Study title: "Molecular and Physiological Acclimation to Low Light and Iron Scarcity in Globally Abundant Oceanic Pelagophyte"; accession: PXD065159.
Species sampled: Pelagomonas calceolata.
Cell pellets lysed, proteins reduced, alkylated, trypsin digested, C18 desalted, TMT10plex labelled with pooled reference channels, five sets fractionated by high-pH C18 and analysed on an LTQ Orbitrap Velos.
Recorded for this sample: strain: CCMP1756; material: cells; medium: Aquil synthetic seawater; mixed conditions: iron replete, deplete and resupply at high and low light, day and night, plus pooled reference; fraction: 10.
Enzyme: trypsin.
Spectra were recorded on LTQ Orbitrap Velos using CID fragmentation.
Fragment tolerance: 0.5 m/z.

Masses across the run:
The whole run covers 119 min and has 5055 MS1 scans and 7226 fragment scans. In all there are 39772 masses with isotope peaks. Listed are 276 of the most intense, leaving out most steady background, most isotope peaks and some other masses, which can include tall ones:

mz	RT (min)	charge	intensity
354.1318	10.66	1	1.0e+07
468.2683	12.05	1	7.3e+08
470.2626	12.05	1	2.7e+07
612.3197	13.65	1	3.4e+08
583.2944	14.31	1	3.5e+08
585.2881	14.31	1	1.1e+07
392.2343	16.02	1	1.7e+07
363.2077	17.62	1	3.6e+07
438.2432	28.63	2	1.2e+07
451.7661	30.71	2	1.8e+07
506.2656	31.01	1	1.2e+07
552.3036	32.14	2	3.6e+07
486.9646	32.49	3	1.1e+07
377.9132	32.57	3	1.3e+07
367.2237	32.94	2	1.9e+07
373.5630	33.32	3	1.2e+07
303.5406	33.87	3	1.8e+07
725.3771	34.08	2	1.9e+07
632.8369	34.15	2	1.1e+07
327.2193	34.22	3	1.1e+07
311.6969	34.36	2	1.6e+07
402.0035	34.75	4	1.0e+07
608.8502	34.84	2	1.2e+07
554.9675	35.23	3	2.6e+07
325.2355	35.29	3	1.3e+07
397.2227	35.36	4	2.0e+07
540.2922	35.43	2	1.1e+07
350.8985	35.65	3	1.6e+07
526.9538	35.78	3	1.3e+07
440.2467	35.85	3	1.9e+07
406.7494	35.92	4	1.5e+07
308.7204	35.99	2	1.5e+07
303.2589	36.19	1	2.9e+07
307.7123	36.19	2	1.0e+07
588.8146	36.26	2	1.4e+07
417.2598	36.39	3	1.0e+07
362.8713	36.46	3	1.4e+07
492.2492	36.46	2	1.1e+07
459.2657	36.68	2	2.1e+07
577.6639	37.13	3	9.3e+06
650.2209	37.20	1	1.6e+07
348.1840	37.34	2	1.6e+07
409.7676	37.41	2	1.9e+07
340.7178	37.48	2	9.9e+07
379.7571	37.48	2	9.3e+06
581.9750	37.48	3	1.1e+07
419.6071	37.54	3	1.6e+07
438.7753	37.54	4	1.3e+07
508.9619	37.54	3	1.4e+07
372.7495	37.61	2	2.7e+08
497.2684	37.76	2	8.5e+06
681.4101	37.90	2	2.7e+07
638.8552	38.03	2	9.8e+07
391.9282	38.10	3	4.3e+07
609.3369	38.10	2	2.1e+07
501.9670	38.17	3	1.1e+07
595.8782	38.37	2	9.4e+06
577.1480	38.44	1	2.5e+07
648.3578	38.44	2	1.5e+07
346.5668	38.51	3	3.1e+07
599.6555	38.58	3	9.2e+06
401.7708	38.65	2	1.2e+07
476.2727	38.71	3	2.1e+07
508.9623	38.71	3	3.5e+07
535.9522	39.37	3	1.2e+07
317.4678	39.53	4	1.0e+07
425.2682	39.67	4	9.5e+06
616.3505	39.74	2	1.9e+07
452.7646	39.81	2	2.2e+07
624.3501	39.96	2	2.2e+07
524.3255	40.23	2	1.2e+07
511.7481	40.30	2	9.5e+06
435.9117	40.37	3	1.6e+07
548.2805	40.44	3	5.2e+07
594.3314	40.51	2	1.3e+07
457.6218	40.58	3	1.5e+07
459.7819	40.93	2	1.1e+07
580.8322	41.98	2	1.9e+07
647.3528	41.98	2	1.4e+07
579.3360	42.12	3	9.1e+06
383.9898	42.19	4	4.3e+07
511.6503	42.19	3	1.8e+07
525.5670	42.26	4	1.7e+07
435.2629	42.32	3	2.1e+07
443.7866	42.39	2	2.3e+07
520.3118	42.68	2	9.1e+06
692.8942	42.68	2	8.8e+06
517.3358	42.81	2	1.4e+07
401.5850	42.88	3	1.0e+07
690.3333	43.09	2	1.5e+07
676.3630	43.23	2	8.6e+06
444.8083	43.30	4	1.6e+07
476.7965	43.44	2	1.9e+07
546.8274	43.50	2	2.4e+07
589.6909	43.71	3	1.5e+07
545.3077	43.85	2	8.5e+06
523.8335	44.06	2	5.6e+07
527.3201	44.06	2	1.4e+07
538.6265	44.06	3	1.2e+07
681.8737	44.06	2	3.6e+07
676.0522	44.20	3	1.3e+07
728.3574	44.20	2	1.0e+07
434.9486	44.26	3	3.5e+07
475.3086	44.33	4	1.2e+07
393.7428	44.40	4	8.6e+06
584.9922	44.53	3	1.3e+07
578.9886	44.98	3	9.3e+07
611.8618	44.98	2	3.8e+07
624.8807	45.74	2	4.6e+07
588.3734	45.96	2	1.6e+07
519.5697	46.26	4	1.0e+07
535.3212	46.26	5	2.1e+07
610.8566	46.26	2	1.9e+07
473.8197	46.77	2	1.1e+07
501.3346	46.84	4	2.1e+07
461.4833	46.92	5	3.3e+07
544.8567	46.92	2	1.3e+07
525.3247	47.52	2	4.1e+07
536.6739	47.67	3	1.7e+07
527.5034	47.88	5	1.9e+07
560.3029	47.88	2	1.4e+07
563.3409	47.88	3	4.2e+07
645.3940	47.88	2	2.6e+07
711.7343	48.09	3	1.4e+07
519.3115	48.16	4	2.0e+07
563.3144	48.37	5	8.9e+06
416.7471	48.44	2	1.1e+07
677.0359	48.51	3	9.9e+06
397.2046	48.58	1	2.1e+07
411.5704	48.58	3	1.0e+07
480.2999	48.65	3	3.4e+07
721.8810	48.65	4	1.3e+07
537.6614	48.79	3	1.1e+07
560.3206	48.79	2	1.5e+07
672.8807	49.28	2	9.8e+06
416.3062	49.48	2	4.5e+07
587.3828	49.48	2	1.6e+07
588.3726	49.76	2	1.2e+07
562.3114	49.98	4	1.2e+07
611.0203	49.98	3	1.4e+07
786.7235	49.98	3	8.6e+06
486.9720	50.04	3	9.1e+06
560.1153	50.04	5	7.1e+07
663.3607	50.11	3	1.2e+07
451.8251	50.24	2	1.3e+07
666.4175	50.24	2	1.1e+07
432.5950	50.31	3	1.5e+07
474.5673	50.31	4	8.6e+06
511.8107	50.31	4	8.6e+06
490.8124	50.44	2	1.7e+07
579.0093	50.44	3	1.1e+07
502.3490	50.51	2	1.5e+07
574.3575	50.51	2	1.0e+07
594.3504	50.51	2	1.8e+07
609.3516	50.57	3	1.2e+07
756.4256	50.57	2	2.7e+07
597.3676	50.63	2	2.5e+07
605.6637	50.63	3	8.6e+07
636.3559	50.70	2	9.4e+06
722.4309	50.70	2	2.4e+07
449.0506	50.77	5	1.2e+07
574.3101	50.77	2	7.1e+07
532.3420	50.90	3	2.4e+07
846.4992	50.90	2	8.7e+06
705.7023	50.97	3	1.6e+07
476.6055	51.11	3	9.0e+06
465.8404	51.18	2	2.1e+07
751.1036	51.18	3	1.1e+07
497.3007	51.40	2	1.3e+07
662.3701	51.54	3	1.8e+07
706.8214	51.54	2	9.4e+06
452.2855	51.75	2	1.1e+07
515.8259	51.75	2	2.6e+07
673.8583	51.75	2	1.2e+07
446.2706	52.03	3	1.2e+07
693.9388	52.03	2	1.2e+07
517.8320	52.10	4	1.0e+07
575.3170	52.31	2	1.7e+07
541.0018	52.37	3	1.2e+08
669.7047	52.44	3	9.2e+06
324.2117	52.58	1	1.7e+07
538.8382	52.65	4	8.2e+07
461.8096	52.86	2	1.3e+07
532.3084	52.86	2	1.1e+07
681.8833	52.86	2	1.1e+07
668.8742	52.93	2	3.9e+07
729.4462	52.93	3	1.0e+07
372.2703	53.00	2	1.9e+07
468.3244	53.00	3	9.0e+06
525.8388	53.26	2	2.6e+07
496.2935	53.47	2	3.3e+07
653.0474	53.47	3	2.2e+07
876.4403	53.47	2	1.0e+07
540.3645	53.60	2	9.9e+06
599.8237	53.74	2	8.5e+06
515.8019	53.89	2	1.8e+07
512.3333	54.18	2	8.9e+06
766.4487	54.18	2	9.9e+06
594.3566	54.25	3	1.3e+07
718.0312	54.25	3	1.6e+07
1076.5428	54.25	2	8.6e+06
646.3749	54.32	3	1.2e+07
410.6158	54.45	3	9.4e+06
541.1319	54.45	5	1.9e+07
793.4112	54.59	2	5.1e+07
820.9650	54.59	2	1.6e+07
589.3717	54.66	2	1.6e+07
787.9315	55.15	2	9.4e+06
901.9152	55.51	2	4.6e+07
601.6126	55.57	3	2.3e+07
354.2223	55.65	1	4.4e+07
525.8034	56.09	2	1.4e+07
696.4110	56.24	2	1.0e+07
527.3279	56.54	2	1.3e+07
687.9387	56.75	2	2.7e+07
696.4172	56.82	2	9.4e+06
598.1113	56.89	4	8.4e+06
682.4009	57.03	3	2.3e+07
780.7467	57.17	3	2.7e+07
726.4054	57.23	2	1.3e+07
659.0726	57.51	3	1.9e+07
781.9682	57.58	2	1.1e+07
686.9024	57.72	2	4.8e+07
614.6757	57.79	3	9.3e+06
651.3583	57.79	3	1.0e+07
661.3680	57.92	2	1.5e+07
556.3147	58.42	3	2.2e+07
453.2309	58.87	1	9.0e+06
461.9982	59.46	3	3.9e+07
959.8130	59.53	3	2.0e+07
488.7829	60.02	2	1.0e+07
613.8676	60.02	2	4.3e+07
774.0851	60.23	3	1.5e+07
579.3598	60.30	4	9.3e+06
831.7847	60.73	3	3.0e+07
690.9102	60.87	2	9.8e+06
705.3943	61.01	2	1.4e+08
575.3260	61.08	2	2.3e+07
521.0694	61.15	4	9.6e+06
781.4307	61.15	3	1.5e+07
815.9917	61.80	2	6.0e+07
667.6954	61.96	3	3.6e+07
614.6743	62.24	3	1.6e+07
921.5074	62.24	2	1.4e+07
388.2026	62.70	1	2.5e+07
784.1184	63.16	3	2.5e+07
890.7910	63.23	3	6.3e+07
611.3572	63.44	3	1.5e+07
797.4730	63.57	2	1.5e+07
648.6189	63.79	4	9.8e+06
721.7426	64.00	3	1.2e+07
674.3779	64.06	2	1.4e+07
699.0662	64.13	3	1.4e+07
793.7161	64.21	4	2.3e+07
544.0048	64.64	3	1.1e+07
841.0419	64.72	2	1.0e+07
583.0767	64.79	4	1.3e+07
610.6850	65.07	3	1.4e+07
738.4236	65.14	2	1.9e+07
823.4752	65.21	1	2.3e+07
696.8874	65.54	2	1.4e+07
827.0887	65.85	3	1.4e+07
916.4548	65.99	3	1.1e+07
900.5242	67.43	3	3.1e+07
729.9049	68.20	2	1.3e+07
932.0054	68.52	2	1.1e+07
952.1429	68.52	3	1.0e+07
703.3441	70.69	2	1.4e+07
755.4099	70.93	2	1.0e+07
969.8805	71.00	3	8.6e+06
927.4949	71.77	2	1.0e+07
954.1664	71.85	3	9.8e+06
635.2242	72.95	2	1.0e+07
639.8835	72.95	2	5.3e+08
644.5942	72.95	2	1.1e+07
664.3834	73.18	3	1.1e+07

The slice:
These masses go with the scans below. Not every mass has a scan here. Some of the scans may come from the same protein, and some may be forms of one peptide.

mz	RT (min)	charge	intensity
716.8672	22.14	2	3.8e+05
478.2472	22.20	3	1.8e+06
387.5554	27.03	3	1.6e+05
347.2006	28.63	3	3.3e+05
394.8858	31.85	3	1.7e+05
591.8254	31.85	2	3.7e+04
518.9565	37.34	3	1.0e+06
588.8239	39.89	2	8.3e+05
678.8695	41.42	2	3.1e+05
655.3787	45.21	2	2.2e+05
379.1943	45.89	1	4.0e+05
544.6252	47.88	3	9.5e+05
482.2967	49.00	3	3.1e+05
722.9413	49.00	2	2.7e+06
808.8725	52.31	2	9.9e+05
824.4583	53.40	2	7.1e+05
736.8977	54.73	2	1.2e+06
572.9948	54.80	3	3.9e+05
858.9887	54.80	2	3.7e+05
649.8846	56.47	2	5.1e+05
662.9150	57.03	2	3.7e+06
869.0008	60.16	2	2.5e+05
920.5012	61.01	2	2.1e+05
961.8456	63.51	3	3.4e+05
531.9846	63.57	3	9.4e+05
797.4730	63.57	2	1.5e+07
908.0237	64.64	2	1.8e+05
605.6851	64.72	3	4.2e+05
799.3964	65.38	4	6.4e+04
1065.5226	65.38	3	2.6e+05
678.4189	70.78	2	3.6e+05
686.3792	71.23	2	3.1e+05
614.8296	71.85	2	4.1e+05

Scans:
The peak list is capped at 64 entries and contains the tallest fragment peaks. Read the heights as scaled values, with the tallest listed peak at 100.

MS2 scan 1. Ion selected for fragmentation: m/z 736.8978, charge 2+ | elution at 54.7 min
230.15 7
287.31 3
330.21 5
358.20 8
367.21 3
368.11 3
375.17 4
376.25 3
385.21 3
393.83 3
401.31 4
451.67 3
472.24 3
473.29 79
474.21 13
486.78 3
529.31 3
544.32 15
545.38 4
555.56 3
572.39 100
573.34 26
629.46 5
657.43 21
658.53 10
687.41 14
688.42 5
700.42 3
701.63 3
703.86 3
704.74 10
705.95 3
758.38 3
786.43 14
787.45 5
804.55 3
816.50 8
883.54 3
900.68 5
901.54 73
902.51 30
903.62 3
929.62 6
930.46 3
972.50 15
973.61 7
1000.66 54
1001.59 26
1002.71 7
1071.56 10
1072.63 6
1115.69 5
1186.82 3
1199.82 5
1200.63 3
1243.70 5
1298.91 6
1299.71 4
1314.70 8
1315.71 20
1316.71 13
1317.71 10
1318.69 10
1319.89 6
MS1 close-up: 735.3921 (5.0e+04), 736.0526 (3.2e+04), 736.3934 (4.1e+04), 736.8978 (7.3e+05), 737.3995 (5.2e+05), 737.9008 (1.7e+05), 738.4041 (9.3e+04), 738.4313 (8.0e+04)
Best hit: [TMT6plex]-GADALEDAVQVR
Confidence: very high, 99%
Source protein: p-aminobenzoic acid synthase (PCAL00307_LOCUS9428, A0A7S3ZU32)
Explained peaks: 572.39 [y5], 473.29 [b3], 901.54 [b7], 1000.66 [y9], 902.51 [b7 M+1], 1001.59 [y9 M+1], 573.34 [y5 M+1], 657.43 [b5], 972.50 [b8], 544.32 [b4], 687.41 [y6], 786.43 [b6], 474.21 [b3 M+1], 658.53 [b5 M+1], 1071.56 [b9], 816.50 [y7], 358.20 [b2], 973.61 [b8 M+1], 929.62 [y8], 1072.63 [b9 M+1], 787.45 [b6 M+1], 1115.69 [y10], 688.42 [y6 M+1], 629.46 [a5], 330.21 [a2], 545.38 [b4 M+1], 385.21 [y3-NH3], 287.31 [b1], 930.46 [y8 M+1], 883.54 [b7-H2O]

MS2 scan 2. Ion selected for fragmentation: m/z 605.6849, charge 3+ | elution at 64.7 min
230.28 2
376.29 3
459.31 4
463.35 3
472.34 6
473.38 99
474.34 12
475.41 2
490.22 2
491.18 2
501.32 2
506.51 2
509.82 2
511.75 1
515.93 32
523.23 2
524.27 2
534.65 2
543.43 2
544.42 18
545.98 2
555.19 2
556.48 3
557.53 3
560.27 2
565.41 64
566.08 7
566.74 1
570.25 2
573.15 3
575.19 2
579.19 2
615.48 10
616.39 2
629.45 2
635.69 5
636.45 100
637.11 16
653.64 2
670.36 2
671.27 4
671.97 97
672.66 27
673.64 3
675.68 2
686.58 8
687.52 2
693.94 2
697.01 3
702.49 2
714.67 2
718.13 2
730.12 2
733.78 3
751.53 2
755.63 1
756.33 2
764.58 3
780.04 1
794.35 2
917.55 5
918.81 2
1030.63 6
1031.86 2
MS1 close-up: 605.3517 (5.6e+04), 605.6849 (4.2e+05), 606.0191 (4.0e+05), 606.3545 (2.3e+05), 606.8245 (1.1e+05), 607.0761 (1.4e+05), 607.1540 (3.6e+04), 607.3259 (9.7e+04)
Best hit: [TMT6plex]-AGPAFEDLVAAAPK[TMT6plex]
Confidence: very high, 98%
Source protein: Membrane insertase YidC/Oxa/ALB C-terminal domain-containing protein (PECAL_6P00970, A0A8J2T1J6)
Explained peaks: 636.45 [b11++], 473.38 [y2], 671.97 [b12++], 565.41 [b9++], 515.93 [b8++], 544.42 [y3], 474.34 [y2 M+1], 615.48 [y4], 686.58 [y5], 1030.63 [b8], 917.55 [b7], 459.31 [b7++], 556.48 [b9-H2O++], 376.29 [y1], 616.39 [y4 M+1], 687.52 [y5 M+1]

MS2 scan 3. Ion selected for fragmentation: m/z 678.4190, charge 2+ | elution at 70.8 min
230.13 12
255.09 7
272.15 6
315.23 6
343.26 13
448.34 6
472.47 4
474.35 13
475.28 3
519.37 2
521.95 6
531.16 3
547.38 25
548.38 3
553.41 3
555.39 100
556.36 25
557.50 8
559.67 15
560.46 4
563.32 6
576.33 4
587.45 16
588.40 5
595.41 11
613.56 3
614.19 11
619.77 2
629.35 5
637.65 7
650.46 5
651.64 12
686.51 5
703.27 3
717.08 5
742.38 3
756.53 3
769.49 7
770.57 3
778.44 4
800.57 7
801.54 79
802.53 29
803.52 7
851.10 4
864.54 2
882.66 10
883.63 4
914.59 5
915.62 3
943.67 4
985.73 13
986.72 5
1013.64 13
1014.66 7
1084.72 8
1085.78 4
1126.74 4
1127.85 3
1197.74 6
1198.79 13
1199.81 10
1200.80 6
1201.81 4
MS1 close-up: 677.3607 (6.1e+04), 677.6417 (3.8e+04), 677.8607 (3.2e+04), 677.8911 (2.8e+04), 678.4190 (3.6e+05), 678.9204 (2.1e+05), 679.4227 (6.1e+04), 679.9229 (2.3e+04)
Best hit: [TMT6plex]-LMLVDIAVPR
Confidence: very high, 99%
Source protein: Glutamyl-tRNA reductase (PCAL00307_LOCUS11071, A0A7S3ZW00)
Explained peaks: 555.39 [y5], 801.54 [b5], 802.53 [b5 M+1], 556.36 [y5 M+1], 587.45 [b3], 343.26 [b1], 1013.64 [y9], 474.35 [b2], 985.73 [b7], 882.66 [y8], 1084.72 [b8], 769.49 [y7], 1014.66 [y9 M+1], 272.15 [y2], 315.23 [a1], 588.40 [b3 M+1], 686.51 [b4], 986.72 [b7 M+1], 914.59 [b6], 1085.78 [b8 M+1], 883.63 [y8 M+1], 770.57 [y7 M+1], 915.62 [b6 M+1], 475.28 [b2 M+1], 864.54 [y8-H2O]

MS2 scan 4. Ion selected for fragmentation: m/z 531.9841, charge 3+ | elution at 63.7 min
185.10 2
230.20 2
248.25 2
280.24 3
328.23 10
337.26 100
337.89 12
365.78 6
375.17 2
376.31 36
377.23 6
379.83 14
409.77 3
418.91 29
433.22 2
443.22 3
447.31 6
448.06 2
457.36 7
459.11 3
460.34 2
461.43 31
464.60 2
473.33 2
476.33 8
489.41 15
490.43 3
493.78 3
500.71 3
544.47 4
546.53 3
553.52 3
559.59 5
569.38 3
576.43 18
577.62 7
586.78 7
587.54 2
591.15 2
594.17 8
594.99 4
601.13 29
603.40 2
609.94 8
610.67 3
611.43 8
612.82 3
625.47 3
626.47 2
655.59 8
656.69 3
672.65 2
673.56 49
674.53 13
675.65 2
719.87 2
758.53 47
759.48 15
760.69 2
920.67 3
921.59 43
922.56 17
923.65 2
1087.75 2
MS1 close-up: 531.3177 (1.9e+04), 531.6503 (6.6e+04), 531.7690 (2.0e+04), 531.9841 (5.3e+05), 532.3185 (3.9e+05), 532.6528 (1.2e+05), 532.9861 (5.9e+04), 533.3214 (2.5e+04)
Best hit: [TMT6plex]-GGLPGFYPSIK[TMT6plex]
Confidence: very high, 99%
Source protein: Plastid light harvesting protein (PCAL00307_LOCUS15840, A0A7S4A0Z1)
Explained peaks: 337.26 [y4++], 673.56 [y4], 758.53 [b6], 921.59 [b7], 376.31 [y1], 461.43 [b7++], 418.91 [y5++], 601.13 [b10-H2O++], 576.43 [y3], 922.56 [b7 M+1], 759.48 [b6 M+1], 489.41 [y2], 379.83 [b6++], 674.53 [y4 M+1], 609.94 [b10++], 611.43 [b5], 655.59 [y4-H2O], 577.62 [y3 M+1], 457.36 [b3], 377.23 [y1 M+1], 544.47 [b9-H2O++], 553.52 [b9++], 409.77 [y5-H2O++], 490.43 [y2 M+1], 569.38 [y8++], 656.69 [y4-H2O M+1]

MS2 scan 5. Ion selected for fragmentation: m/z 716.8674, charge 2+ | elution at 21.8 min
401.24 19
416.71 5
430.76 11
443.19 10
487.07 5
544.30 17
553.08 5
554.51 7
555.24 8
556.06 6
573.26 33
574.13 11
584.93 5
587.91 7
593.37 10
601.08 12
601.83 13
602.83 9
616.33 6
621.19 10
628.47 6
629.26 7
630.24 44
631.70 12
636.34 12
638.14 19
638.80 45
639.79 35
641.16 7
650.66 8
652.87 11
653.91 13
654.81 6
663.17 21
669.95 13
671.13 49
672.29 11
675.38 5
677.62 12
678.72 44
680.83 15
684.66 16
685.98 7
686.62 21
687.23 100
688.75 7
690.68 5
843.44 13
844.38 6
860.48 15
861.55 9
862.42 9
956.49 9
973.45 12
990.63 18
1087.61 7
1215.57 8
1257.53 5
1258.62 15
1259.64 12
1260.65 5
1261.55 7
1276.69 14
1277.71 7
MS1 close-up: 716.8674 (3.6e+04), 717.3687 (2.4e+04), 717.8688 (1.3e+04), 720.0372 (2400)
Best hit: [TMT6plex]-GRQC[Carbamidomethyl]EINNGR
Confidence: very high, 99%
Source protein: a variant or close relative of Plastid light harvesting protein (PCAL00307_LOCUS15840, A0A7S4A0Z1)
Explained peaks: 630.24 [b9++], 573.26 [y5], 990.63 [y8], 544.30 [b7++], 1258.62 [b9], 860.48 [b5], 843.44 [b5-NH3], 973.45 [b6], 1259.64 [b9 M+1], 574.13 [y5 M+1], 430.76 [b5++], 443.19 [b2 or y4-NH3], 862.42 [y7], 956.49 [b6-NH3], 861.55 [b5 M+1], 555.24 [y5-H2O], 1087.61 [b7], 554.51 [b3-NH3]

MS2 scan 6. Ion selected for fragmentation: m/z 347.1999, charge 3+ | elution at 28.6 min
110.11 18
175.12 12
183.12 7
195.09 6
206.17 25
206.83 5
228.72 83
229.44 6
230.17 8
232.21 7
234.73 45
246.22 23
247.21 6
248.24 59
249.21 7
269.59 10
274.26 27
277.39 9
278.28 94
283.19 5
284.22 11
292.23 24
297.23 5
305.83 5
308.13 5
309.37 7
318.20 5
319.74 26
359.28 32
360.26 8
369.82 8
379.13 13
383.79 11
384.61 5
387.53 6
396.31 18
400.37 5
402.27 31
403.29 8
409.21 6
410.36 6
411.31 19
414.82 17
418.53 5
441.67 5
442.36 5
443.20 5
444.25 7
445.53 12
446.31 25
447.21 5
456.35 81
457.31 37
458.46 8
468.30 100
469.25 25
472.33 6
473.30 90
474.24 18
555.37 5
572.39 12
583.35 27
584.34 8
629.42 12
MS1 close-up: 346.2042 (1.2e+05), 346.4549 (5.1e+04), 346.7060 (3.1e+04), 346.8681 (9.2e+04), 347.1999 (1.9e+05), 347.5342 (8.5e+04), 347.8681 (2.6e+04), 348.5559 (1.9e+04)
Best hit: [TMT6plex]-GDAVGHVR
Confidence: very high, 99%
Source protein: HTH La-type RNA-binding domain-containing protein (PECAL_3P20410, A0A8J2SJN5)
Explained peaks: 468.30 [y4], 473.30 [b3], 234.73 [y4++], 402.27 [b2], 274.26 [y2], 319.74 [y6++], 206.17 [y3++], 469.25 [y4 M+1], 411.31 [y3], 110.11 [immonium H], 474.24 [b3 M+1], 572.39 [b4], 175.12 [y1], 629.42 [b5], 284.22 [y5++], 383.79 [b6++], 403.29 [b2 M+1]

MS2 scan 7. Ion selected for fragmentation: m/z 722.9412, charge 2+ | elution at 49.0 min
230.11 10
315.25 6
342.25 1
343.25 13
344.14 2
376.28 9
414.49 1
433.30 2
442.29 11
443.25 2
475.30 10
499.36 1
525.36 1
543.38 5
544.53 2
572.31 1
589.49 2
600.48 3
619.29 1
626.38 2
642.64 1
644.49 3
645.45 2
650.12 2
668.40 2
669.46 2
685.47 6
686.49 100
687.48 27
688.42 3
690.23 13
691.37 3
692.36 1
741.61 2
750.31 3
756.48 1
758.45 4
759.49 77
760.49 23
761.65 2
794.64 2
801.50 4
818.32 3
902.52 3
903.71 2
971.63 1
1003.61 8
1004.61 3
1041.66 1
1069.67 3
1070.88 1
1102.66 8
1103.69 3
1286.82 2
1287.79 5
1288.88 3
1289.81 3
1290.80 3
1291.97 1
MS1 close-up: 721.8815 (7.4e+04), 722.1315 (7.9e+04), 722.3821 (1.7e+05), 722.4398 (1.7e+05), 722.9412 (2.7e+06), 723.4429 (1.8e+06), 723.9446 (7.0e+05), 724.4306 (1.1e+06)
Best hit: [TMT6plex]-IVTTDPNVK[TMT6plex]
Confidence: very high, 99%
Source protein: Succinate--CoA ligase [ADP-forming] subunit beta, mitochondrial (PECAL_6P07650, A0A8J2T0X3)
Explained peaks: 686.49 [y4], 759.49 [b5], 687.48 [y4 M+1], 760.49 [b5 M+1], 343.25 [b1], 442.29 [b2], 475.30 [y2], 376.28 [y1], 1003.61 [y7], 1102.66 [y8], 315.25 [a1], 543.38 [b3], 801.50 [y5], 902.52 [y6], 1069.67 [b8], 644.49 [b4], 1103.69 [y8 M+1], 1004.61 [y7 M+1], 741.61 [b5-H2O], 668.40 [y4-H2O], 443.25 [b2 M+1], 544.53 [b3 M+1], 903.71 [y6 M+1]

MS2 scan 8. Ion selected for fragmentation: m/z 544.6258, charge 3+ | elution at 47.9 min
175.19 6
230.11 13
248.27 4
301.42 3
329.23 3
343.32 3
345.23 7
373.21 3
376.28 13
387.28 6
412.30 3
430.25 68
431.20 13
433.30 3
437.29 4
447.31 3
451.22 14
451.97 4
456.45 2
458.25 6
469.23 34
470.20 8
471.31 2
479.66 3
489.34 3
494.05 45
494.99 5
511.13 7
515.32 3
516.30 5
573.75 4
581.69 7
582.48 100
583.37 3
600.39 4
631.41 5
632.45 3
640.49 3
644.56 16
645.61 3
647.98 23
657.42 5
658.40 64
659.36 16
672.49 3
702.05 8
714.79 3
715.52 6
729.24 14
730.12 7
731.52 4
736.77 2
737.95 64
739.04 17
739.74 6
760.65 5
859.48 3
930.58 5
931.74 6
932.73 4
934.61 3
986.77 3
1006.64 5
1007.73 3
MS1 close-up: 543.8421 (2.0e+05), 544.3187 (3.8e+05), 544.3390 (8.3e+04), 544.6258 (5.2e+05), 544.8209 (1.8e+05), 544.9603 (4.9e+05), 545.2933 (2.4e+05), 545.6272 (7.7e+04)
Best hit: [TMT6plex]-DK[TMT6plex]AQFDMYR
Confidence: very high, 99%
Source protein: Prolyl endopeptidase (PECAL_3P09550, A0A8J2X200)
Explained peaks: 582.48 [b6++], 430.25 [y6++ or y8+++], 469.23 [y3], 647.98 [b7++], 644.56 [y8++], 451.22 [b4++ or y3-H2O], 729.24 [b8++], 470.20 [y3 M+1], 345.23 [b1], 175.19 [y1], 930.58 [y7], 859.48 [y6]

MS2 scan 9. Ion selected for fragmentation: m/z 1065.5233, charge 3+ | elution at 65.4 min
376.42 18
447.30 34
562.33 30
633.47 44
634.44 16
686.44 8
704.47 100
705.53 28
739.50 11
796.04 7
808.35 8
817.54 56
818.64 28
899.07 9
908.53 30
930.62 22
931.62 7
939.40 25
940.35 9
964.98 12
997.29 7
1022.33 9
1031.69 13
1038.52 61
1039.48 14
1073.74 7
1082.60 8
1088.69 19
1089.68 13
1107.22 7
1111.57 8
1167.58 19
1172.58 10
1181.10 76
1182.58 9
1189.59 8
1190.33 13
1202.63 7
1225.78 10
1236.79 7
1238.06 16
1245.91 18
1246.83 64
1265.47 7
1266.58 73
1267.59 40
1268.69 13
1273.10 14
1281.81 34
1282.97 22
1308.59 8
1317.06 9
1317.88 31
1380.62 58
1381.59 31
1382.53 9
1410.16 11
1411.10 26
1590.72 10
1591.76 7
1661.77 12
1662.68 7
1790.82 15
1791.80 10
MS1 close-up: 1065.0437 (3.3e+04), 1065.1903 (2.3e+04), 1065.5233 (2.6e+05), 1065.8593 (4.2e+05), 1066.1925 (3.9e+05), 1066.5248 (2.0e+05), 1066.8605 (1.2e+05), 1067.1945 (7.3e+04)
Best hit: [TMT6plex]-DSDC[Carbamidomethyl]TMVEVNPLAEDSNGTLIAADAK[TMT6plex]
Confidence: very high, 99%
Source protein: Succinate--CoA ligase [ADP-forming] subunit beta, mitochondrial (PECAL_6P07650, A0A8J2T0X3)
Explained peaks: 704.47 [y5], 1266.58 [b9], 1038.52 [b7], 1380.62 [b10], 817.54 [y6], 633.47 [y4], 1267.59 [b9 M+1], 447.30 [y2], 1281.81 [b22++], 1381.59 [b10 M+1], 562.33 [y3], 705.53 [y5 M+1], 818.64 [y6 M+1], 939.40 [b6], 930.62 [y7], 1167.58 [b8], 1088.69 [y9], 376.42 [y1], 634.44 [y4 M+1], 1790.82 [b14], 1039.48 [b7 M+1], 1031.69 [y8], 1089.68 [y9 M+1], 964.98 [y17++], 1661.77 [b13], 1410.16 [b25++], 739.50 [b11++], 1590.72 [b12], 1791.80 [b14 M+1], 1317.06 [b23++], 899.07 [y16-H2O++], 940.35 [b6 M+1], 1082.60 [b18++], 686.44 [y5-H2O], 808.35 [b5], 1189.59 [b20++], 997.29 [b16++], 931.62 [y7 M+1], 796.04 [b12++], 1591.76 [b12 M+1], 1073.74 [b18-H2O++], 1662.68 [b13 M+1], 1202.63 [y10]

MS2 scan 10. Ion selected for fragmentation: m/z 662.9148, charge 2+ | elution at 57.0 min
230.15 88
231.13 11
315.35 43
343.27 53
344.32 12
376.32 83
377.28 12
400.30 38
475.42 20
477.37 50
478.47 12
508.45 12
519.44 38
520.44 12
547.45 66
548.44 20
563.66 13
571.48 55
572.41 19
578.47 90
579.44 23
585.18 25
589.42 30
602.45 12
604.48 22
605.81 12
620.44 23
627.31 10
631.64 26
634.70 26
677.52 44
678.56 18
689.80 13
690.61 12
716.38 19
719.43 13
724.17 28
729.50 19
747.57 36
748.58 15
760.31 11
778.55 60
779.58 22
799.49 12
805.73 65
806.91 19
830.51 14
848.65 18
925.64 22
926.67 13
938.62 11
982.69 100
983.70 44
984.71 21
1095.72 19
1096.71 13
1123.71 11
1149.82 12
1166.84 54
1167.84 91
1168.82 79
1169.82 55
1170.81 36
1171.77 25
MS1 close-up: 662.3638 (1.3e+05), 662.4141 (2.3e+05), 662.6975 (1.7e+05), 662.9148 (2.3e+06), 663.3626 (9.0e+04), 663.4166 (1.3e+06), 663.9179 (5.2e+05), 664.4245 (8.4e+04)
Best hit: [TMT6plex]-IGFTVTTK[TMT6plex]
Confidence: very high, 99%
Source protein: Gfo/Idh/MocA-like oxidoreductase N-terminal domain-containing protein (PCAL00307_LOCUS3696, A0A7S3ZN78)
Explained peaks: 982.69 [y7], 578.47 [y3], 376.32 [y1], 547.45 [b3], 778.55 [y5], 343.27 [b1], 477.37 [y2], 983.70 [y7 M+1], 677.52 [y4], 315.35 [a1], 400.30 [b2], 519.44 [a3], 747.57 [b5], 579.44 [y3 M+1], 620.44 [a4], 779.58 [y5 M+1], 925.64 [y6], 548.44 [b3 M+1], 729.50 [b5-H2O], 848.65 [b6], 678.56 [y4 M+1], 748.58 [b5 M+1], 830.51 [b6-H2O], 926.67 [y6 M+1], 377.28 [y1 M+1], 478.47 [y2 M+1]

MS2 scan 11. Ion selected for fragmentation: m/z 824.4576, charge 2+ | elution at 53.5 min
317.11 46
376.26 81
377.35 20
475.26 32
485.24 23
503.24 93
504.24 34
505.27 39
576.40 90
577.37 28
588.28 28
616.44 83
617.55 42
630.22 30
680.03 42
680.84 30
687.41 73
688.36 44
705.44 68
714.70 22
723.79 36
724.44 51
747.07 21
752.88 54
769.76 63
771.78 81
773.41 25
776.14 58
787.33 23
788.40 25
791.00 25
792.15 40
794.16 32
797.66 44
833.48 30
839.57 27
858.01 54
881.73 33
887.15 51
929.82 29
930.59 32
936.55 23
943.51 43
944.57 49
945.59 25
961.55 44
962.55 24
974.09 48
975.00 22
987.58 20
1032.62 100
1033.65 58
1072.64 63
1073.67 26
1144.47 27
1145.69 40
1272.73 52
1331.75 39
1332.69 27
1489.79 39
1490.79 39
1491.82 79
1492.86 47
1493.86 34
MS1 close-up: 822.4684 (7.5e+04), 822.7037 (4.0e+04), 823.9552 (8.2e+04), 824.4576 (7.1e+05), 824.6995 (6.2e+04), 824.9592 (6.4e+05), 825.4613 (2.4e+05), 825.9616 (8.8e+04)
Best hit: [TMT6plex]-SWLAQQEAEK[TMT6plex]
Confidence: very high, 99%
Source protein: Uncharacterized protein (PCAL00307_LOCUS21774, A0A7S4A7V8)
Explained peaks: 1032.62 [y7], 503.24 [b2], 576.40 [y3], 616.44 [b3], 376.26 [y1], 687.41 [b4], 705.44 [y4], 1072.64 [b7], 1033.65 [y7 M+1], 1272.73 [b9], 317.11 [b1], 961.55 [y6], 943.51 [b6], 617.55 [b3 M+1], 1145.69 [y8], 505.27 [y2], 1331.75 [y9], 504.24 [b2 M+1], 475.26 [a2], 833.48 [y5], 577.37 [y3 M+1], 588.28 [a3], 1332.69 [y9 M+1], 1073.67 [b7 M+1], 962.55 [y6 M+1], 485.24 [b2-H2O], 377.35 [y1 M+1]

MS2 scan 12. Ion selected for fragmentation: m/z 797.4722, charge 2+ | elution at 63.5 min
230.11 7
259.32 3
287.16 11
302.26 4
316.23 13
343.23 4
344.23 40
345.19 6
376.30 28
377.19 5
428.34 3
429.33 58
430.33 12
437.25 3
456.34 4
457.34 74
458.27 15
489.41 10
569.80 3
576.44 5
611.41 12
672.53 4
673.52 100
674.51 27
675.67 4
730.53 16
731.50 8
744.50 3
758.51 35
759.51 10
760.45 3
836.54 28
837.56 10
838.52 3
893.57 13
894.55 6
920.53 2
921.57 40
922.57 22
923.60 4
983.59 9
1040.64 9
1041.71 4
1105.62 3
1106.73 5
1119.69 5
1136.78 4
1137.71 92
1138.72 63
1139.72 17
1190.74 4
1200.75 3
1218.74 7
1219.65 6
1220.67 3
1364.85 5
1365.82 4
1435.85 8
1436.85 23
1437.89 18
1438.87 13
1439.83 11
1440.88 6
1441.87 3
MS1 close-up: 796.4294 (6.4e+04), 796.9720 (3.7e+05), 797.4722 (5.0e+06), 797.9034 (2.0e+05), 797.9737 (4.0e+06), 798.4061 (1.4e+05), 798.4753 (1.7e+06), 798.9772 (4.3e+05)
Same neutral mass as scan 4, in a different charge state and at about the same time. Recurring here: that scan's b3, b5, b6, b7, y1, y2, y3 and y4.
Best hit: [TMT6plex]-GGLPGFYPSIK[TMT6plex]
Confidence: very high, 99%
Source protein: Plastid light harvesting protein (PCAL00307_LOCUS15840, A0A7S4A0Z1)
Explained peaks: 673.52 [y4], 1137.71 [y8], 457.34 [b3], 1138.72 [y8 M+1], 429.33 [a3], 344.23 [b2], 921.57 [b7], 758.51 [b6], 376.30 [y1], 836.54 [y5], 674.51 [y4 M+1], 922.57 [b7 M+1], 730.53 [a6], 458.27 [b3 M+1], 316.23 [a2], 893.57 [a7], 611.41 [b5], 287.16 [b1], 759.51 [b6 M+1], 489.41 [y2], 837.56 [y5 M+1], 1040.64 [y7], 983.59 [y6], 1218.74 [b10], 1219.65 [b10 M+1], 1119.69 [y8-H2O], 377.19 [y1 M+1], 576.44 [y3], 1041.71 [y7 M+1], 1190.74 [a10], 1200.75 [b10-H2O], 1105.62 [b9], 259.32 [a1]

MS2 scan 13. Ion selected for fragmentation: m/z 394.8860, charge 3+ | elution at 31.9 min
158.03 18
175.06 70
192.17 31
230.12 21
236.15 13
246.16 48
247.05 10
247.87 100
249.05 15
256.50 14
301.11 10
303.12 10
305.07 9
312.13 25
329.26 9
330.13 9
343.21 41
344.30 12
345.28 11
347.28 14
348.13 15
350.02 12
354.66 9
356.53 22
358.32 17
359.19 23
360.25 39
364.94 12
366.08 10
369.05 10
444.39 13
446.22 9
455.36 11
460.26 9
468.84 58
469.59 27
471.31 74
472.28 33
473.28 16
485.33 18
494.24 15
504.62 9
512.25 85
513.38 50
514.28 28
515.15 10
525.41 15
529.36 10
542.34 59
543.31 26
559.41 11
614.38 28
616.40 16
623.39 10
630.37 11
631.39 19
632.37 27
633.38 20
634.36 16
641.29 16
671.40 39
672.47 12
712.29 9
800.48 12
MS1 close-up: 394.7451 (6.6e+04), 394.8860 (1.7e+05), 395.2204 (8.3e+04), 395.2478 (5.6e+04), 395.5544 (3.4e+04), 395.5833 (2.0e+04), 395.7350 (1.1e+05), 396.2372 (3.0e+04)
Best hit: [TMT6plex]-LQAEEHAR
Confidence: very high, 99%
Source protein: SH3 domain-containing protein (PECAL_6P19260, A0A8J2X597)
Explained peaks: 512.25 [y4], 471.31 [b2], 175.06 [y1], 542.34 [b3], 246.16 [y2], 343.21 [b1], 671.40 [b4], 192.17 [y3++], 543.31 [b3 M+1], 641.29 [y5], 672.47 [b4 M+1], 800.48 [b5], 712.29 [y6]

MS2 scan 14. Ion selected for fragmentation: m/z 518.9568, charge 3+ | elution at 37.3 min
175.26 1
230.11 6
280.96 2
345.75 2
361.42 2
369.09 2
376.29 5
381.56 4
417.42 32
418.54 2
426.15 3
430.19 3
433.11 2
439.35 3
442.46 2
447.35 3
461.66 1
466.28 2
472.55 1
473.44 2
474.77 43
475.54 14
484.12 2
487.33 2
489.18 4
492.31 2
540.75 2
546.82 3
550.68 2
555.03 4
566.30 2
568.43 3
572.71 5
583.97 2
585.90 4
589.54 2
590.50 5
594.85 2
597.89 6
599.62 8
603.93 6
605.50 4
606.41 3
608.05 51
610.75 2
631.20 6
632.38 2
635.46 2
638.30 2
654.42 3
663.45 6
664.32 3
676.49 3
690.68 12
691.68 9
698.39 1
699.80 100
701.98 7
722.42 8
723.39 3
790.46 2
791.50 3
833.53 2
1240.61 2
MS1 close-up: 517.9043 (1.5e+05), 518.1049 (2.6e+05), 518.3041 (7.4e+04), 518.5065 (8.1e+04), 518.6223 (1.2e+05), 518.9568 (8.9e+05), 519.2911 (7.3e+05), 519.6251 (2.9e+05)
Best hit: [TMT6plex]-MK[TMT6plex]DDC[Carbamidomethyl]AK[TMT6plex]
Confidence: high, 95%
Source protein: Gfo/Idh/MocA-like oxidoreductase N-terminal domain-containing protein (PCAL00307_LOCUS3696, A0A7S3ZN78)
Explained peaks: 474.77 [b4++], 417.42 [b3++], 690.68 [a2], 722.42 [y4], 597.89 [y6++], 376.29 [y1], 555.03 [b5++], 723.39 [y4 M+1], 447.35 [y2], 430.19 [y2-NH3]

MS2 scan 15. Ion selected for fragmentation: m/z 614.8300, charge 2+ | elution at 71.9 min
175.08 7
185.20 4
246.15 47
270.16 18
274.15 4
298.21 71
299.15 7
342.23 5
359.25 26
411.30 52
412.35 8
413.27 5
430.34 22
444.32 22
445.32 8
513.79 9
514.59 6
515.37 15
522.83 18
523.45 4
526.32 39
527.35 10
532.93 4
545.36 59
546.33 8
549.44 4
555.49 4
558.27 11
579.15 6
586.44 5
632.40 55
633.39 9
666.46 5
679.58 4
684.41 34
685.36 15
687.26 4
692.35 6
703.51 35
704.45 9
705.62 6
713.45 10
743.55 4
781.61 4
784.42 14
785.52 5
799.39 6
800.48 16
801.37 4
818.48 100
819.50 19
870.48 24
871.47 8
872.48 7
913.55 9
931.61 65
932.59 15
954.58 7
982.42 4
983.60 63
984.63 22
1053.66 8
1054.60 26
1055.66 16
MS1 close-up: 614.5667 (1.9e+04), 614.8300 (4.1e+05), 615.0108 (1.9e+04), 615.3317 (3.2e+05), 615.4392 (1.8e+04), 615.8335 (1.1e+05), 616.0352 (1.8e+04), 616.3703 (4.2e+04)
Best hit: [Acetyl]-AAILDASDALAR
Confidence: very high, 99%
Source protein: DUF4116 domain-containing protein (PECAL_4P01810, A0A8J2X3J8)
Explained peaks: 818.48 [y8], 298.21 [b3], 931.61 [y9], 983.60 [b10], 545.36 [y5], 632.40 [y6], 411.30 [b4], 246.15 [y2], 526.32 [b5], 703.51 [y7], 684.41 [b7], 359.25 [y3], 1054.60 [b11], 870.48 [b9], 984.63 [b10 M+1], 430.34 [y4], 819.50 [y8 M+1], 270.16 [a3], 522.83 [y10++], 800.48 [y8-H2O], 1055.66 [b11 M+1], 685.36 [b7 M+1], 932.59 [y9 M+1], 558.27 [y11++], 913.55 [y9-H2O], 704.45 [y7 M+1], 633.39 [y6 M+1], 513.79 [y10-H2O++], 871.47 [b9 M+1], 546.33 [y5 M+1], 175.08 [y1], 799.39 [b8], 342.23 [y3-NH3], 666.46 [b7-H2O], 185.20 [b2]

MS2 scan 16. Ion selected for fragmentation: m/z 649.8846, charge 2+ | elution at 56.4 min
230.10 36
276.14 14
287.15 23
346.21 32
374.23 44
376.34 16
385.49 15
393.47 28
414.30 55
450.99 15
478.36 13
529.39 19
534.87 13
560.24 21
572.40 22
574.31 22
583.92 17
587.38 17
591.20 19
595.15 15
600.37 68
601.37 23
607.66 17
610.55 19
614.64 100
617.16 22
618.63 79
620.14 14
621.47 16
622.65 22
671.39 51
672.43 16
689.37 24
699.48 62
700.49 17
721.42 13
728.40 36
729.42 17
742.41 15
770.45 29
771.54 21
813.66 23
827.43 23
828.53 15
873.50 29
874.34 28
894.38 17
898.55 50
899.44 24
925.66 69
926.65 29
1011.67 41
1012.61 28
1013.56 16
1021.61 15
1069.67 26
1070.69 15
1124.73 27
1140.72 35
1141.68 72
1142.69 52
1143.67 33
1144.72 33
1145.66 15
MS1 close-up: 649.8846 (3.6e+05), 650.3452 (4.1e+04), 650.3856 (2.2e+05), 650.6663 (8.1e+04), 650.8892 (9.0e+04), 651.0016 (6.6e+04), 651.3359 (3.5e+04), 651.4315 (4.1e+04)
Best hit: [TMT6plex]-GSPEAVGALLR
Confidence: very high, 99%
Source protein: Cation-transporting ATPase (PECAL_4P26930, A0A8J2SUX9)
Explained peaks: 925.66 [y9], 600.37 [b4], 699.48 [y7], 671.39 [b5], 898.55 [b8], 374.23 [b2], 1011.67 [b9], 346.21 [a2], 770.45 [b6], 926.65 [y9 M+1], 1012.61 [y10], 1124.73 [b10], 899.44 [b8 M+1], 287.15 [b1], 827.43 [b7], 601.37 [b4 M+1], 572.40 [a4], 529.39 [y5], 700.49 [y7 M+1], 1013.56 [y10 M+1], 672.43 [b5 M+1], 828.53 [y8]

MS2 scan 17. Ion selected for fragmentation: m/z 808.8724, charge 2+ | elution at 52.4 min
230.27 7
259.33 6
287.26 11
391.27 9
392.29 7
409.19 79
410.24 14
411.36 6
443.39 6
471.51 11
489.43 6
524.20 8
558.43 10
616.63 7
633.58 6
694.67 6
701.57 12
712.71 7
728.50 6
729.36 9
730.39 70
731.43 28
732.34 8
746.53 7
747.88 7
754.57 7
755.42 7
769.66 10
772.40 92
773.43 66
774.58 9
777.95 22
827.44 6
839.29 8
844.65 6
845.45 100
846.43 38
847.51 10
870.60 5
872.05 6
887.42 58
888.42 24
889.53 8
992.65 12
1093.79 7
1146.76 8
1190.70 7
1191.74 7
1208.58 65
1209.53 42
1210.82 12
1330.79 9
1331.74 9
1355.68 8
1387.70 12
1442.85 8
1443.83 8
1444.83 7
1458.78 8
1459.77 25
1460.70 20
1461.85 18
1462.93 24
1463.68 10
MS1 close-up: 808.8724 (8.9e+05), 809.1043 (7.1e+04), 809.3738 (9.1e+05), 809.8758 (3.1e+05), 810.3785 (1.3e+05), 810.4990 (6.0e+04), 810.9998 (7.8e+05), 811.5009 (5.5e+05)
Best hit: [TMT6plex]-GPSSGDDFTDFSR
Confidence: very high, 99%
Source protein: Gfo/Idh/MocA-like oxidoreductase N-terminal domain-containing protein (PCAL00307_LOCUS3696, A0A7S3ZN78)
Explained peaks: 845.45 [b7], 772.40 [y6], 409.19 [y3], 730.39 [b6], 1208.58 [b10], 887.42 [y7], 1209.53 [b10 M+1], 846.43 [b7 M+1], 731.43 [b6 M+1], 888.42 [y7 M+1], 410.24 [y3 M+1], 992.65 [b8], 287.26 [b1], 471.51 [b3], 558.43 [b4], 1330.79 [y12], 391.27 [y3-H2O], 1331.74 [y12 M+1], 1355.68 [b11], 524.20 [y4], 1443.83 [b12 M+1], 1442.85 [b12], 755.42 [y6-NH3], 1190.70 [b10-H2O], 443.39 [a3], 259.33 [a1], 827.44 [b7-H2O]

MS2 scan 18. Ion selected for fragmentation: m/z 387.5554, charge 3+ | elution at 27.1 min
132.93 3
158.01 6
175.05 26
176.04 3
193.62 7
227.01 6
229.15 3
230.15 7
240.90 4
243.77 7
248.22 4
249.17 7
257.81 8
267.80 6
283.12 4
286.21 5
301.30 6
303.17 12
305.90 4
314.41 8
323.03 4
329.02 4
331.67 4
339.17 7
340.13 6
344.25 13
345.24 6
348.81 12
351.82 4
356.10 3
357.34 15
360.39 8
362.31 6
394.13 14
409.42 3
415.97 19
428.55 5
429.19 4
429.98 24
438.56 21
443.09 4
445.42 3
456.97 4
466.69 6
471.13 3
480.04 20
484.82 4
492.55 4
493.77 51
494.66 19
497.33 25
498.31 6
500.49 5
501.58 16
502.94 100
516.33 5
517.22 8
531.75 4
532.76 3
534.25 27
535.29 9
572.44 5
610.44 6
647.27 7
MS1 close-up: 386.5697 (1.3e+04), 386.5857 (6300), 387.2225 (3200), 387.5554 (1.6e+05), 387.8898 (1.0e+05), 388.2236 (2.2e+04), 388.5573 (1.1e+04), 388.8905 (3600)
Best hit: [TMT6plex]-RQLC[Carbamidomethyl]AQR
Confidence: high, 95%
Source protein: Ubiquitin-like 1-activating enzyme E1A (PECAL_6P05770, A0A8J2T0A4)
Explained peaks: 493.77 [b6++], 534.25 [y4], 175.05 [y1], 497.33 [b2-NH3], 429.98 [b5++], 394.13 [b4++], 303.17 [y2], 535.29 [y4 M+1], 647.27 [y5], 498.31 [b2-NH3 M+1]

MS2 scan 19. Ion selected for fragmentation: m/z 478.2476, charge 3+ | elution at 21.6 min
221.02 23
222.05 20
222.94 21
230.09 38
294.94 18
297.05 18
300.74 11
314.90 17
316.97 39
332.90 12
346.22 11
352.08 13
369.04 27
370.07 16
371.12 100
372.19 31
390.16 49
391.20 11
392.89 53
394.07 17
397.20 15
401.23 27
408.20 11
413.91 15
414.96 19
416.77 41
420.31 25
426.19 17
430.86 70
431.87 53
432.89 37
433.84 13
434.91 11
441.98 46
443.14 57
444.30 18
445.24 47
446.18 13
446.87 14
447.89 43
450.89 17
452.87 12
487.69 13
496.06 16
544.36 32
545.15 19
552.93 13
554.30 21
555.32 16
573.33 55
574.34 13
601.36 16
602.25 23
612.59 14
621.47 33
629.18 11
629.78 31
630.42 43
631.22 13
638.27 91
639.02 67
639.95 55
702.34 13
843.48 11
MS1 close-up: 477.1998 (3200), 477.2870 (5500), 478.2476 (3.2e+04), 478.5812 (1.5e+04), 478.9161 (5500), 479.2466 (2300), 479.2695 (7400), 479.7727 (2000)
Same neutral mass as scan 5, at another charge and at about the same time. Recurring here: that scan's b5++, b7++, b9++ and y5.
Best hit: [TMT6plex]-GRQC[Carbamidomethyl]EINNGR
Confidence: very high, 99%
Source protein: a variant or close relative of Plastid light harvesting protein (PCAL00307_LOCUS15840, A0A7S4A0Z1)
Explained peaks: 430.86 [b5++], 573.33 [y5], 544.36 [b7++], 629.78 [b9++], 554.30 [b3-NH3], 496.06 [y8++], 601.36 [b8++], 702.34 [y6], 574.34 [y5 M+1], 352.08 [y6++], 346.22 [y3]

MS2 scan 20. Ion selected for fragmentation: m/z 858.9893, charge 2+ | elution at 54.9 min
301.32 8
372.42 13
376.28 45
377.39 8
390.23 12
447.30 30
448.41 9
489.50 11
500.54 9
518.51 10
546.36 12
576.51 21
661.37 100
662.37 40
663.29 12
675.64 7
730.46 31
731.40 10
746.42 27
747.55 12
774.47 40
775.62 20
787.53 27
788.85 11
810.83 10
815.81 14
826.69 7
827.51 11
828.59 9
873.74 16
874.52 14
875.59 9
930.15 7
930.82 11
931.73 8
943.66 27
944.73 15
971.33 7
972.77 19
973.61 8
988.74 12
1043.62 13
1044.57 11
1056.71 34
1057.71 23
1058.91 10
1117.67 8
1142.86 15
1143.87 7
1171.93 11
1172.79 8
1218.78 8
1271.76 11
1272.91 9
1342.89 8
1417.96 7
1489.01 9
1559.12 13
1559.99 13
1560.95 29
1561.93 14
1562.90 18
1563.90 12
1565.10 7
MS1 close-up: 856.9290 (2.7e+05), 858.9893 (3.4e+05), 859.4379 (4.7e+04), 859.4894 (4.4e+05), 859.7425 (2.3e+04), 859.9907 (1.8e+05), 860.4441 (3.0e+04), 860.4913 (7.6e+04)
Best hit: [TMT6plex]-C[Carbamidomethyl]GVDIVGPSNIK[TMT6plex]
Confidence: very high, 99%
Source protein: Prolyl endopeptidase (PECAL_3P09550, A0A8J2X200)
Explained peaks: 661.37 [b4], 376.28 [y1], 774.47 [b5], 662.37 [b4 M+1], 1056.71 [y8], 447.30 [b2], 746.42 [a5], 943.66 [y7], 787.53 [y5], 1057.71 [y8 M+1], 775.62 [b5 M+1], 944.73 [y7 M+1], 546.36 [b3], 390.23 [b1], 827.51 [y6-NH3], 489.50 [y2], 448.41 [b2 M+1], 377.39 [y1 M+1], 826.69 [y6-H2O]

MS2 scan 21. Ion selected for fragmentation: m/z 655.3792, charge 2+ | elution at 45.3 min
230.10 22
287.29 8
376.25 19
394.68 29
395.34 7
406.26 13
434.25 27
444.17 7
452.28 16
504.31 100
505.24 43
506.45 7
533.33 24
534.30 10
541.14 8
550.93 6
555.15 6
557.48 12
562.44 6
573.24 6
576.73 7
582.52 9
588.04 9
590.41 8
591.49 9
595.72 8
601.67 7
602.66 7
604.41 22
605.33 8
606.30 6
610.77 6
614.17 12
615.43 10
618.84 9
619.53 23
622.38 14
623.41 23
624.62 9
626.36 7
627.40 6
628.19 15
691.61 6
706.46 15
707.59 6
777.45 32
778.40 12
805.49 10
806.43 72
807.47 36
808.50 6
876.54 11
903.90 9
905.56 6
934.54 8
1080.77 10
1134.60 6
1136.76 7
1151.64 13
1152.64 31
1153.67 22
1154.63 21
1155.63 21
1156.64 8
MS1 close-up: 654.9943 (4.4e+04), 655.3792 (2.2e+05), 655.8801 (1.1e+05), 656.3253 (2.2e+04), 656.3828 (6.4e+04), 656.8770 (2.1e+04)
Best hit: [TMT6plex]-GFVASDGAK[TMT6plex]
Confidence: very high, 99%
Source protein: Myosin motor domain-containing protein (PECAL_3P02090, A0A8J2WXX7)
Explained peaks: 504.31 [y3], 806.43 [b6], 807.47 [b6 M+1], 777.45 [y6], 434.25 [b2], 533.33 [b3], 604.41 [b4], 376.25 [y1], 706.46 [y5], 406.26 [a2], 778.40 [y6 M+1], 876.54 [y7], 534.30 [b3 M+1], 605.33 [b4 M+1], 287.29 [b1], 934.54 [b8], 707.59 [y5 M+1]

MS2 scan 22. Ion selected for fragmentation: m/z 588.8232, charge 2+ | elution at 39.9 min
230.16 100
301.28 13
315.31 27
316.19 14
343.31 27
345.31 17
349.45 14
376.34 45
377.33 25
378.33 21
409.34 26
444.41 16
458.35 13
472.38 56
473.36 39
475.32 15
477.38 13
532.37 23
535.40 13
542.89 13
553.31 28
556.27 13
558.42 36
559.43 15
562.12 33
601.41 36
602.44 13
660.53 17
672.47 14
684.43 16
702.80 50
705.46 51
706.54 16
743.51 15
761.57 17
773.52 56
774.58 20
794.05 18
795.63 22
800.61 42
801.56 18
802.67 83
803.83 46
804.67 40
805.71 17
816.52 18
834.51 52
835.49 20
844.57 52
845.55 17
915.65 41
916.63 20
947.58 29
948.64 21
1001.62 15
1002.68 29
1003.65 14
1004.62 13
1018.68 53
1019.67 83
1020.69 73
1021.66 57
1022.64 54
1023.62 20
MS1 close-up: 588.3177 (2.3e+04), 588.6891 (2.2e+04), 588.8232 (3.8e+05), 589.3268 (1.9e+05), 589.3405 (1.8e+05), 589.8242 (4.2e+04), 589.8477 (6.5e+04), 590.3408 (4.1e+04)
Best hit: [TMT6plex]-LEETAAASR
Confidence: very high, 99%
Source protein: HTH La-type RNA-binding domain-containing protein (PECAL_3P20410, A0A8J2SJN5)
Explained peaks: 472.38 [b2], 773.52 [b5], 834.51 [y8], 844.57 [b6], 705.46 [y7], 915.65 [b7], 601.41 [b3], 1002.68 [b8], 343.31 [b1], 315.31 [a1 or y3-H2O], 835.49 [y8 M+1], 774.58 [b5 M+1], 916.63 [b7 M+1], 816.52 [y8-H2O], 845.55 [b6 M+1], 684.43 [b4-H2O], 444.41 [a2], 706.54 [y7 M+1], 475.32 [y5], 1003.65 [b8 M+1], 602.44 [b3 M+1], 458.35 [y5-NH3]

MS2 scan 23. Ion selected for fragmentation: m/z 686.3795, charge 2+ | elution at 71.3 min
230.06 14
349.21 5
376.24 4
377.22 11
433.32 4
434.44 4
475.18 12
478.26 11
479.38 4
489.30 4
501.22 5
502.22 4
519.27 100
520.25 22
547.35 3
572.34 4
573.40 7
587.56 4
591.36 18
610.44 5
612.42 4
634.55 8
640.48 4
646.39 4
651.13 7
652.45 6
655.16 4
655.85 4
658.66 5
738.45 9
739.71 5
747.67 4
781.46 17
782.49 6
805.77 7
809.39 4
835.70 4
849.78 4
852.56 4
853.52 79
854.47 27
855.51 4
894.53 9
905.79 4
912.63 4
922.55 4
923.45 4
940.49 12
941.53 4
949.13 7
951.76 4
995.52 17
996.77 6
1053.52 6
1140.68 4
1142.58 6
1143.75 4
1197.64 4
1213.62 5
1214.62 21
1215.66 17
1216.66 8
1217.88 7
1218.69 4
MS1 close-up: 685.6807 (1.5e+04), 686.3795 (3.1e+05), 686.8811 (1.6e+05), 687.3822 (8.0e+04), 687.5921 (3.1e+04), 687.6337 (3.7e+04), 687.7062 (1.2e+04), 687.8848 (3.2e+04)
Best hit: [TMT6plex]-FTLFDSLSGR
Confidence: very high, 99%
Source protein: Meckelin (PCAL00307_LOCUS10843, A0A7S4E7X5)
Explained peaks: 519.27 [y5], 853.52 [b5], 854.47 [b5 M+1], 520.25 [y5 M+1], 591.36 [b3], 995.52 [y9], 781.46 [y7], 940.49 [b6], 377.22 [b1], 478.26 [b2], 738.45 [b4], 894.53 [y8], 573.40 [b3-H2O], 782.49 [y7 M+1], 1053.52 [b7], 349.21 [a1], 501.22 [y5-H2O], 1197.64 [b9], 922.55 [b6-H2O], 1140.68 [b8], 941.53 [b6 M+1], 479.38 [b2 M+1]

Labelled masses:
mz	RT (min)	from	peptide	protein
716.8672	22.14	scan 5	[TMT6plex]-GRQC[Carbamidomethyl]EINNGR	a variant or close relative of Plastid light harvesting protein (A0A7S4A0Z1)
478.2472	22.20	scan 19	[TMT6plex]-GRQC[Carbamidomethyl]EINNGR	a variant or close relative of Plastid light harvesting protein (A0A7S4A0Z1)
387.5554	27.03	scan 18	[TMT6plex]-RQLC[Carbamidomethyl]AQR	Ubiquitin-like 1-activating enzyme E1A (A0A8J2T0A4)
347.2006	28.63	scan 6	[TMT6plex]-GDAVGHVR	HTH La-type RNA-binding domain-containing protein (A0A8J2SJN5)
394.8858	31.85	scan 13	[TMT6plex]-LQAEEHAR	SH3 domain-containing protein (A0A8J2X597)
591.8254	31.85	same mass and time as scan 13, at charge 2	[TMT6plex]-LQAEEHAR	SH3 domain-containing protein (A0A8J2X597)
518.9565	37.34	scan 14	[TMT6plex]-MK[TMT6plex]DDC[Carbamidomethyl]AK[TMT6plex]	Gfo/Idh/MocA-like oxidoreductase N-terminal domain-containing protein (A0A7S3ZN78)
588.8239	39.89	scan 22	[TMT6plex]-LEETAAASR	HTH La-type RNA-binding domain-containing protein (A0A8J2SJN5)
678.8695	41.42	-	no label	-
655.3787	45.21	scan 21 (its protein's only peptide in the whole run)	[TMT6plex]-GFVASDGAK[TMT6plex]	Myosin motor domain-containing protein (A0A8J2WXX7) (rests on one peptide)
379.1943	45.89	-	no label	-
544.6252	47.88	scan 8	[TMT6plex]-DK[TMT6plex]AQFDMYR	Prolyl endopeptidase (A0A8J2X200)
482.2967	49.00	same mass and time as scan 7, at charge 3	[TMT6plex]-IVTTDPNVK[TMT6plex]	Succinate--CoA ligase [ADP-forming] subunit beta, mitochondrial (A0A8J2T0X3)
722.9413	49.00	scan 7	[TMT6plex]-IVTTDPNVK[TMT6plex]	Succinate--CoA ligase [ADP-forming] subunit beta, mitochondrial (A0A8J2T0X3)
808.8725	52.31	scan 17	[TMT6plex]-GPSSGDDFTDFSR	Gfo/Idh/MocA-like oxidoreductase N-terminal domain-containing protein (A0A7S3ZN78)
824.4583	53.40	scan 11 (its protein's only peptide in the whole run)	[TMT6plex]-SWLAQQEAEK[TMT6plex]	Uncharacterized protein (A0A7S4A7V8) (rests on one peptide)
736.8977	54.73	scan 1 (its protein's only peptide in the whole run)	[TMT6plex]-GADALEDAVQVR	p-aminobenzoic acid synthase (A0A7S3ZU32) (rests on one peptide)
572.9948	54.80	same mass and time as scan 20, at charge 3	[TMT6plex]-C[Carbamidomethyl]GVDIVGPSNIK[TMT6plex]	Prolyl endopeptidase (A0A8J2X200)
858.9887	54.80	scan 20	[TMT6plex]-C[Carbamidomethyl]GVDIVGPSNIK[TMT6plex]	Prolyl endopeptidase (A0A8J2X200)
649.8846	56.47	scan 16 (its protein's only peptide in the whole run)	[TMT6plex]-GSPEAVGALLR	Cation-transporting ATPase (A0A8J2SUX9) (rests on one peptide)
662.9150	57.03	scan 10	[TMT6plex]-IGFTVTTK[TMT6plex]	Gfo/Idh/MocA-like oxidoreductase N-terminal domain-containing protein (A0A7S3ZN78)
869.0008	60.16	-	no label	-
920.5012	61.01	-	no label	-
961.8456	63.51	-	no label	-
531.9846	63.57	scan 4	[TMT6plex]-GGLPGFYPSIK[TMT6plex]	Plastid light harvesting protein (A0A7S4A0Z1)
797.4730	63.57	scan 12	[TMT6plex]-GGLPGFYPSIK[TMT6plex]	Plastid light harvesting protein (A0A7S4A0Z1)
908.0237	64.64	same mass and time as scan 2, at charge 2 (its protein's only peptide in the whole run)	[TMT6plex]-AGPAFEDLVAAAPK[TMT6plex]	Membrane insertase YidC/Oxa/ALB C-terminal domain-containing protein (A0A8J2T1J6) (rests on one peptide)
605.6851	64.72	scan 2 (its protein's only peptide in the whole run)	[TMT6plex]-AGPAFEDLVAAAPK[TMT6plex]	Membrane insertase YidC/Oxa/ALB C-terminal domain-containing protein (A0A8J2T1J6) (rests on one peptide)
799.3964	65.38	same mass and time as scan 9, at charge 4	[TMT6plex]-DSDC[Carbamidomethyl]TMVEVNPLAEDSNGTLIAADAK[TMT6plex]	Succinate--CoA ligase [ADP-forming] subunit beta, mitochondrial (A0A8J2T0X3)
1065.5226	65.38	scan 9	[TMT6plex]-DSDC[Carbamidomethyl]TMVEVNPLAEDSNGTLIAADAK[TMT6plex]	Succinate--CoA ligase [ADP-forming] subunit beta, mitochondrial (A0A8J2T0X3)
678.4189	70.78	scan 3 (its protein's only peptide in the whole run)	[TMT6plex]-LMLVDIAVPR	Glutamyl-tRNA reductase (A0A7S3ZW00) (rests on one peptide)
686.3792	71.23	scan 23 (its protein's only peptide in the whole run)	[TMT6plex]-FTLFDSLSGR	Meckelin (A0A7S4E7X5) (rests on one peptide)
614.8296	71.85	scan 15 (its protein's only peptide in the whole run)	[Acetyl]-AAILDASDALAR	DUF4116 domain-containing protein (A0A8J2X3J8) (rests on one peptide)

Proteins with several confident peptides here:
- Scans 4, 5, 12 and 19: 2 peptides of Plastid light harvesting protein (PCAL00307_LOCUS15840, A0A7S4A0Z1) or of its close relatives.
- Scans 6 and 22: 2 peptides of HTH La-type RNA-binding domain-containing protein (PECAL_3P20410, A0A8J2SJN5). These scans cover residues 256-263 and 301-309 of its 327 residues.
- Scans 7 and 9: 2 peptides of Succinate--CoA ligase [ADP-forming] subunit beta, mitochondrial (PECAL_6P07650, A0A8J2T0X3). These scans cover residues 216-241 and 330-338 of its 412 residues.
- Scans 8 and 20: 2 peptides of Prolyl endopeptidase (PECAL_3P09550, A0A8J2X200). These scans cover residues 166-174 and 521-532 of its 665 residues.
- Scans 10, 14 and 17: 3 peptides of Gfo/Idh/MocA-like oxidoreductase N-terminal domain-containing protein (PCAL00307_LOCUS3696, A0A7S3ZN78). These scans cover residues 196-202 and 298-318 of its 438 residues.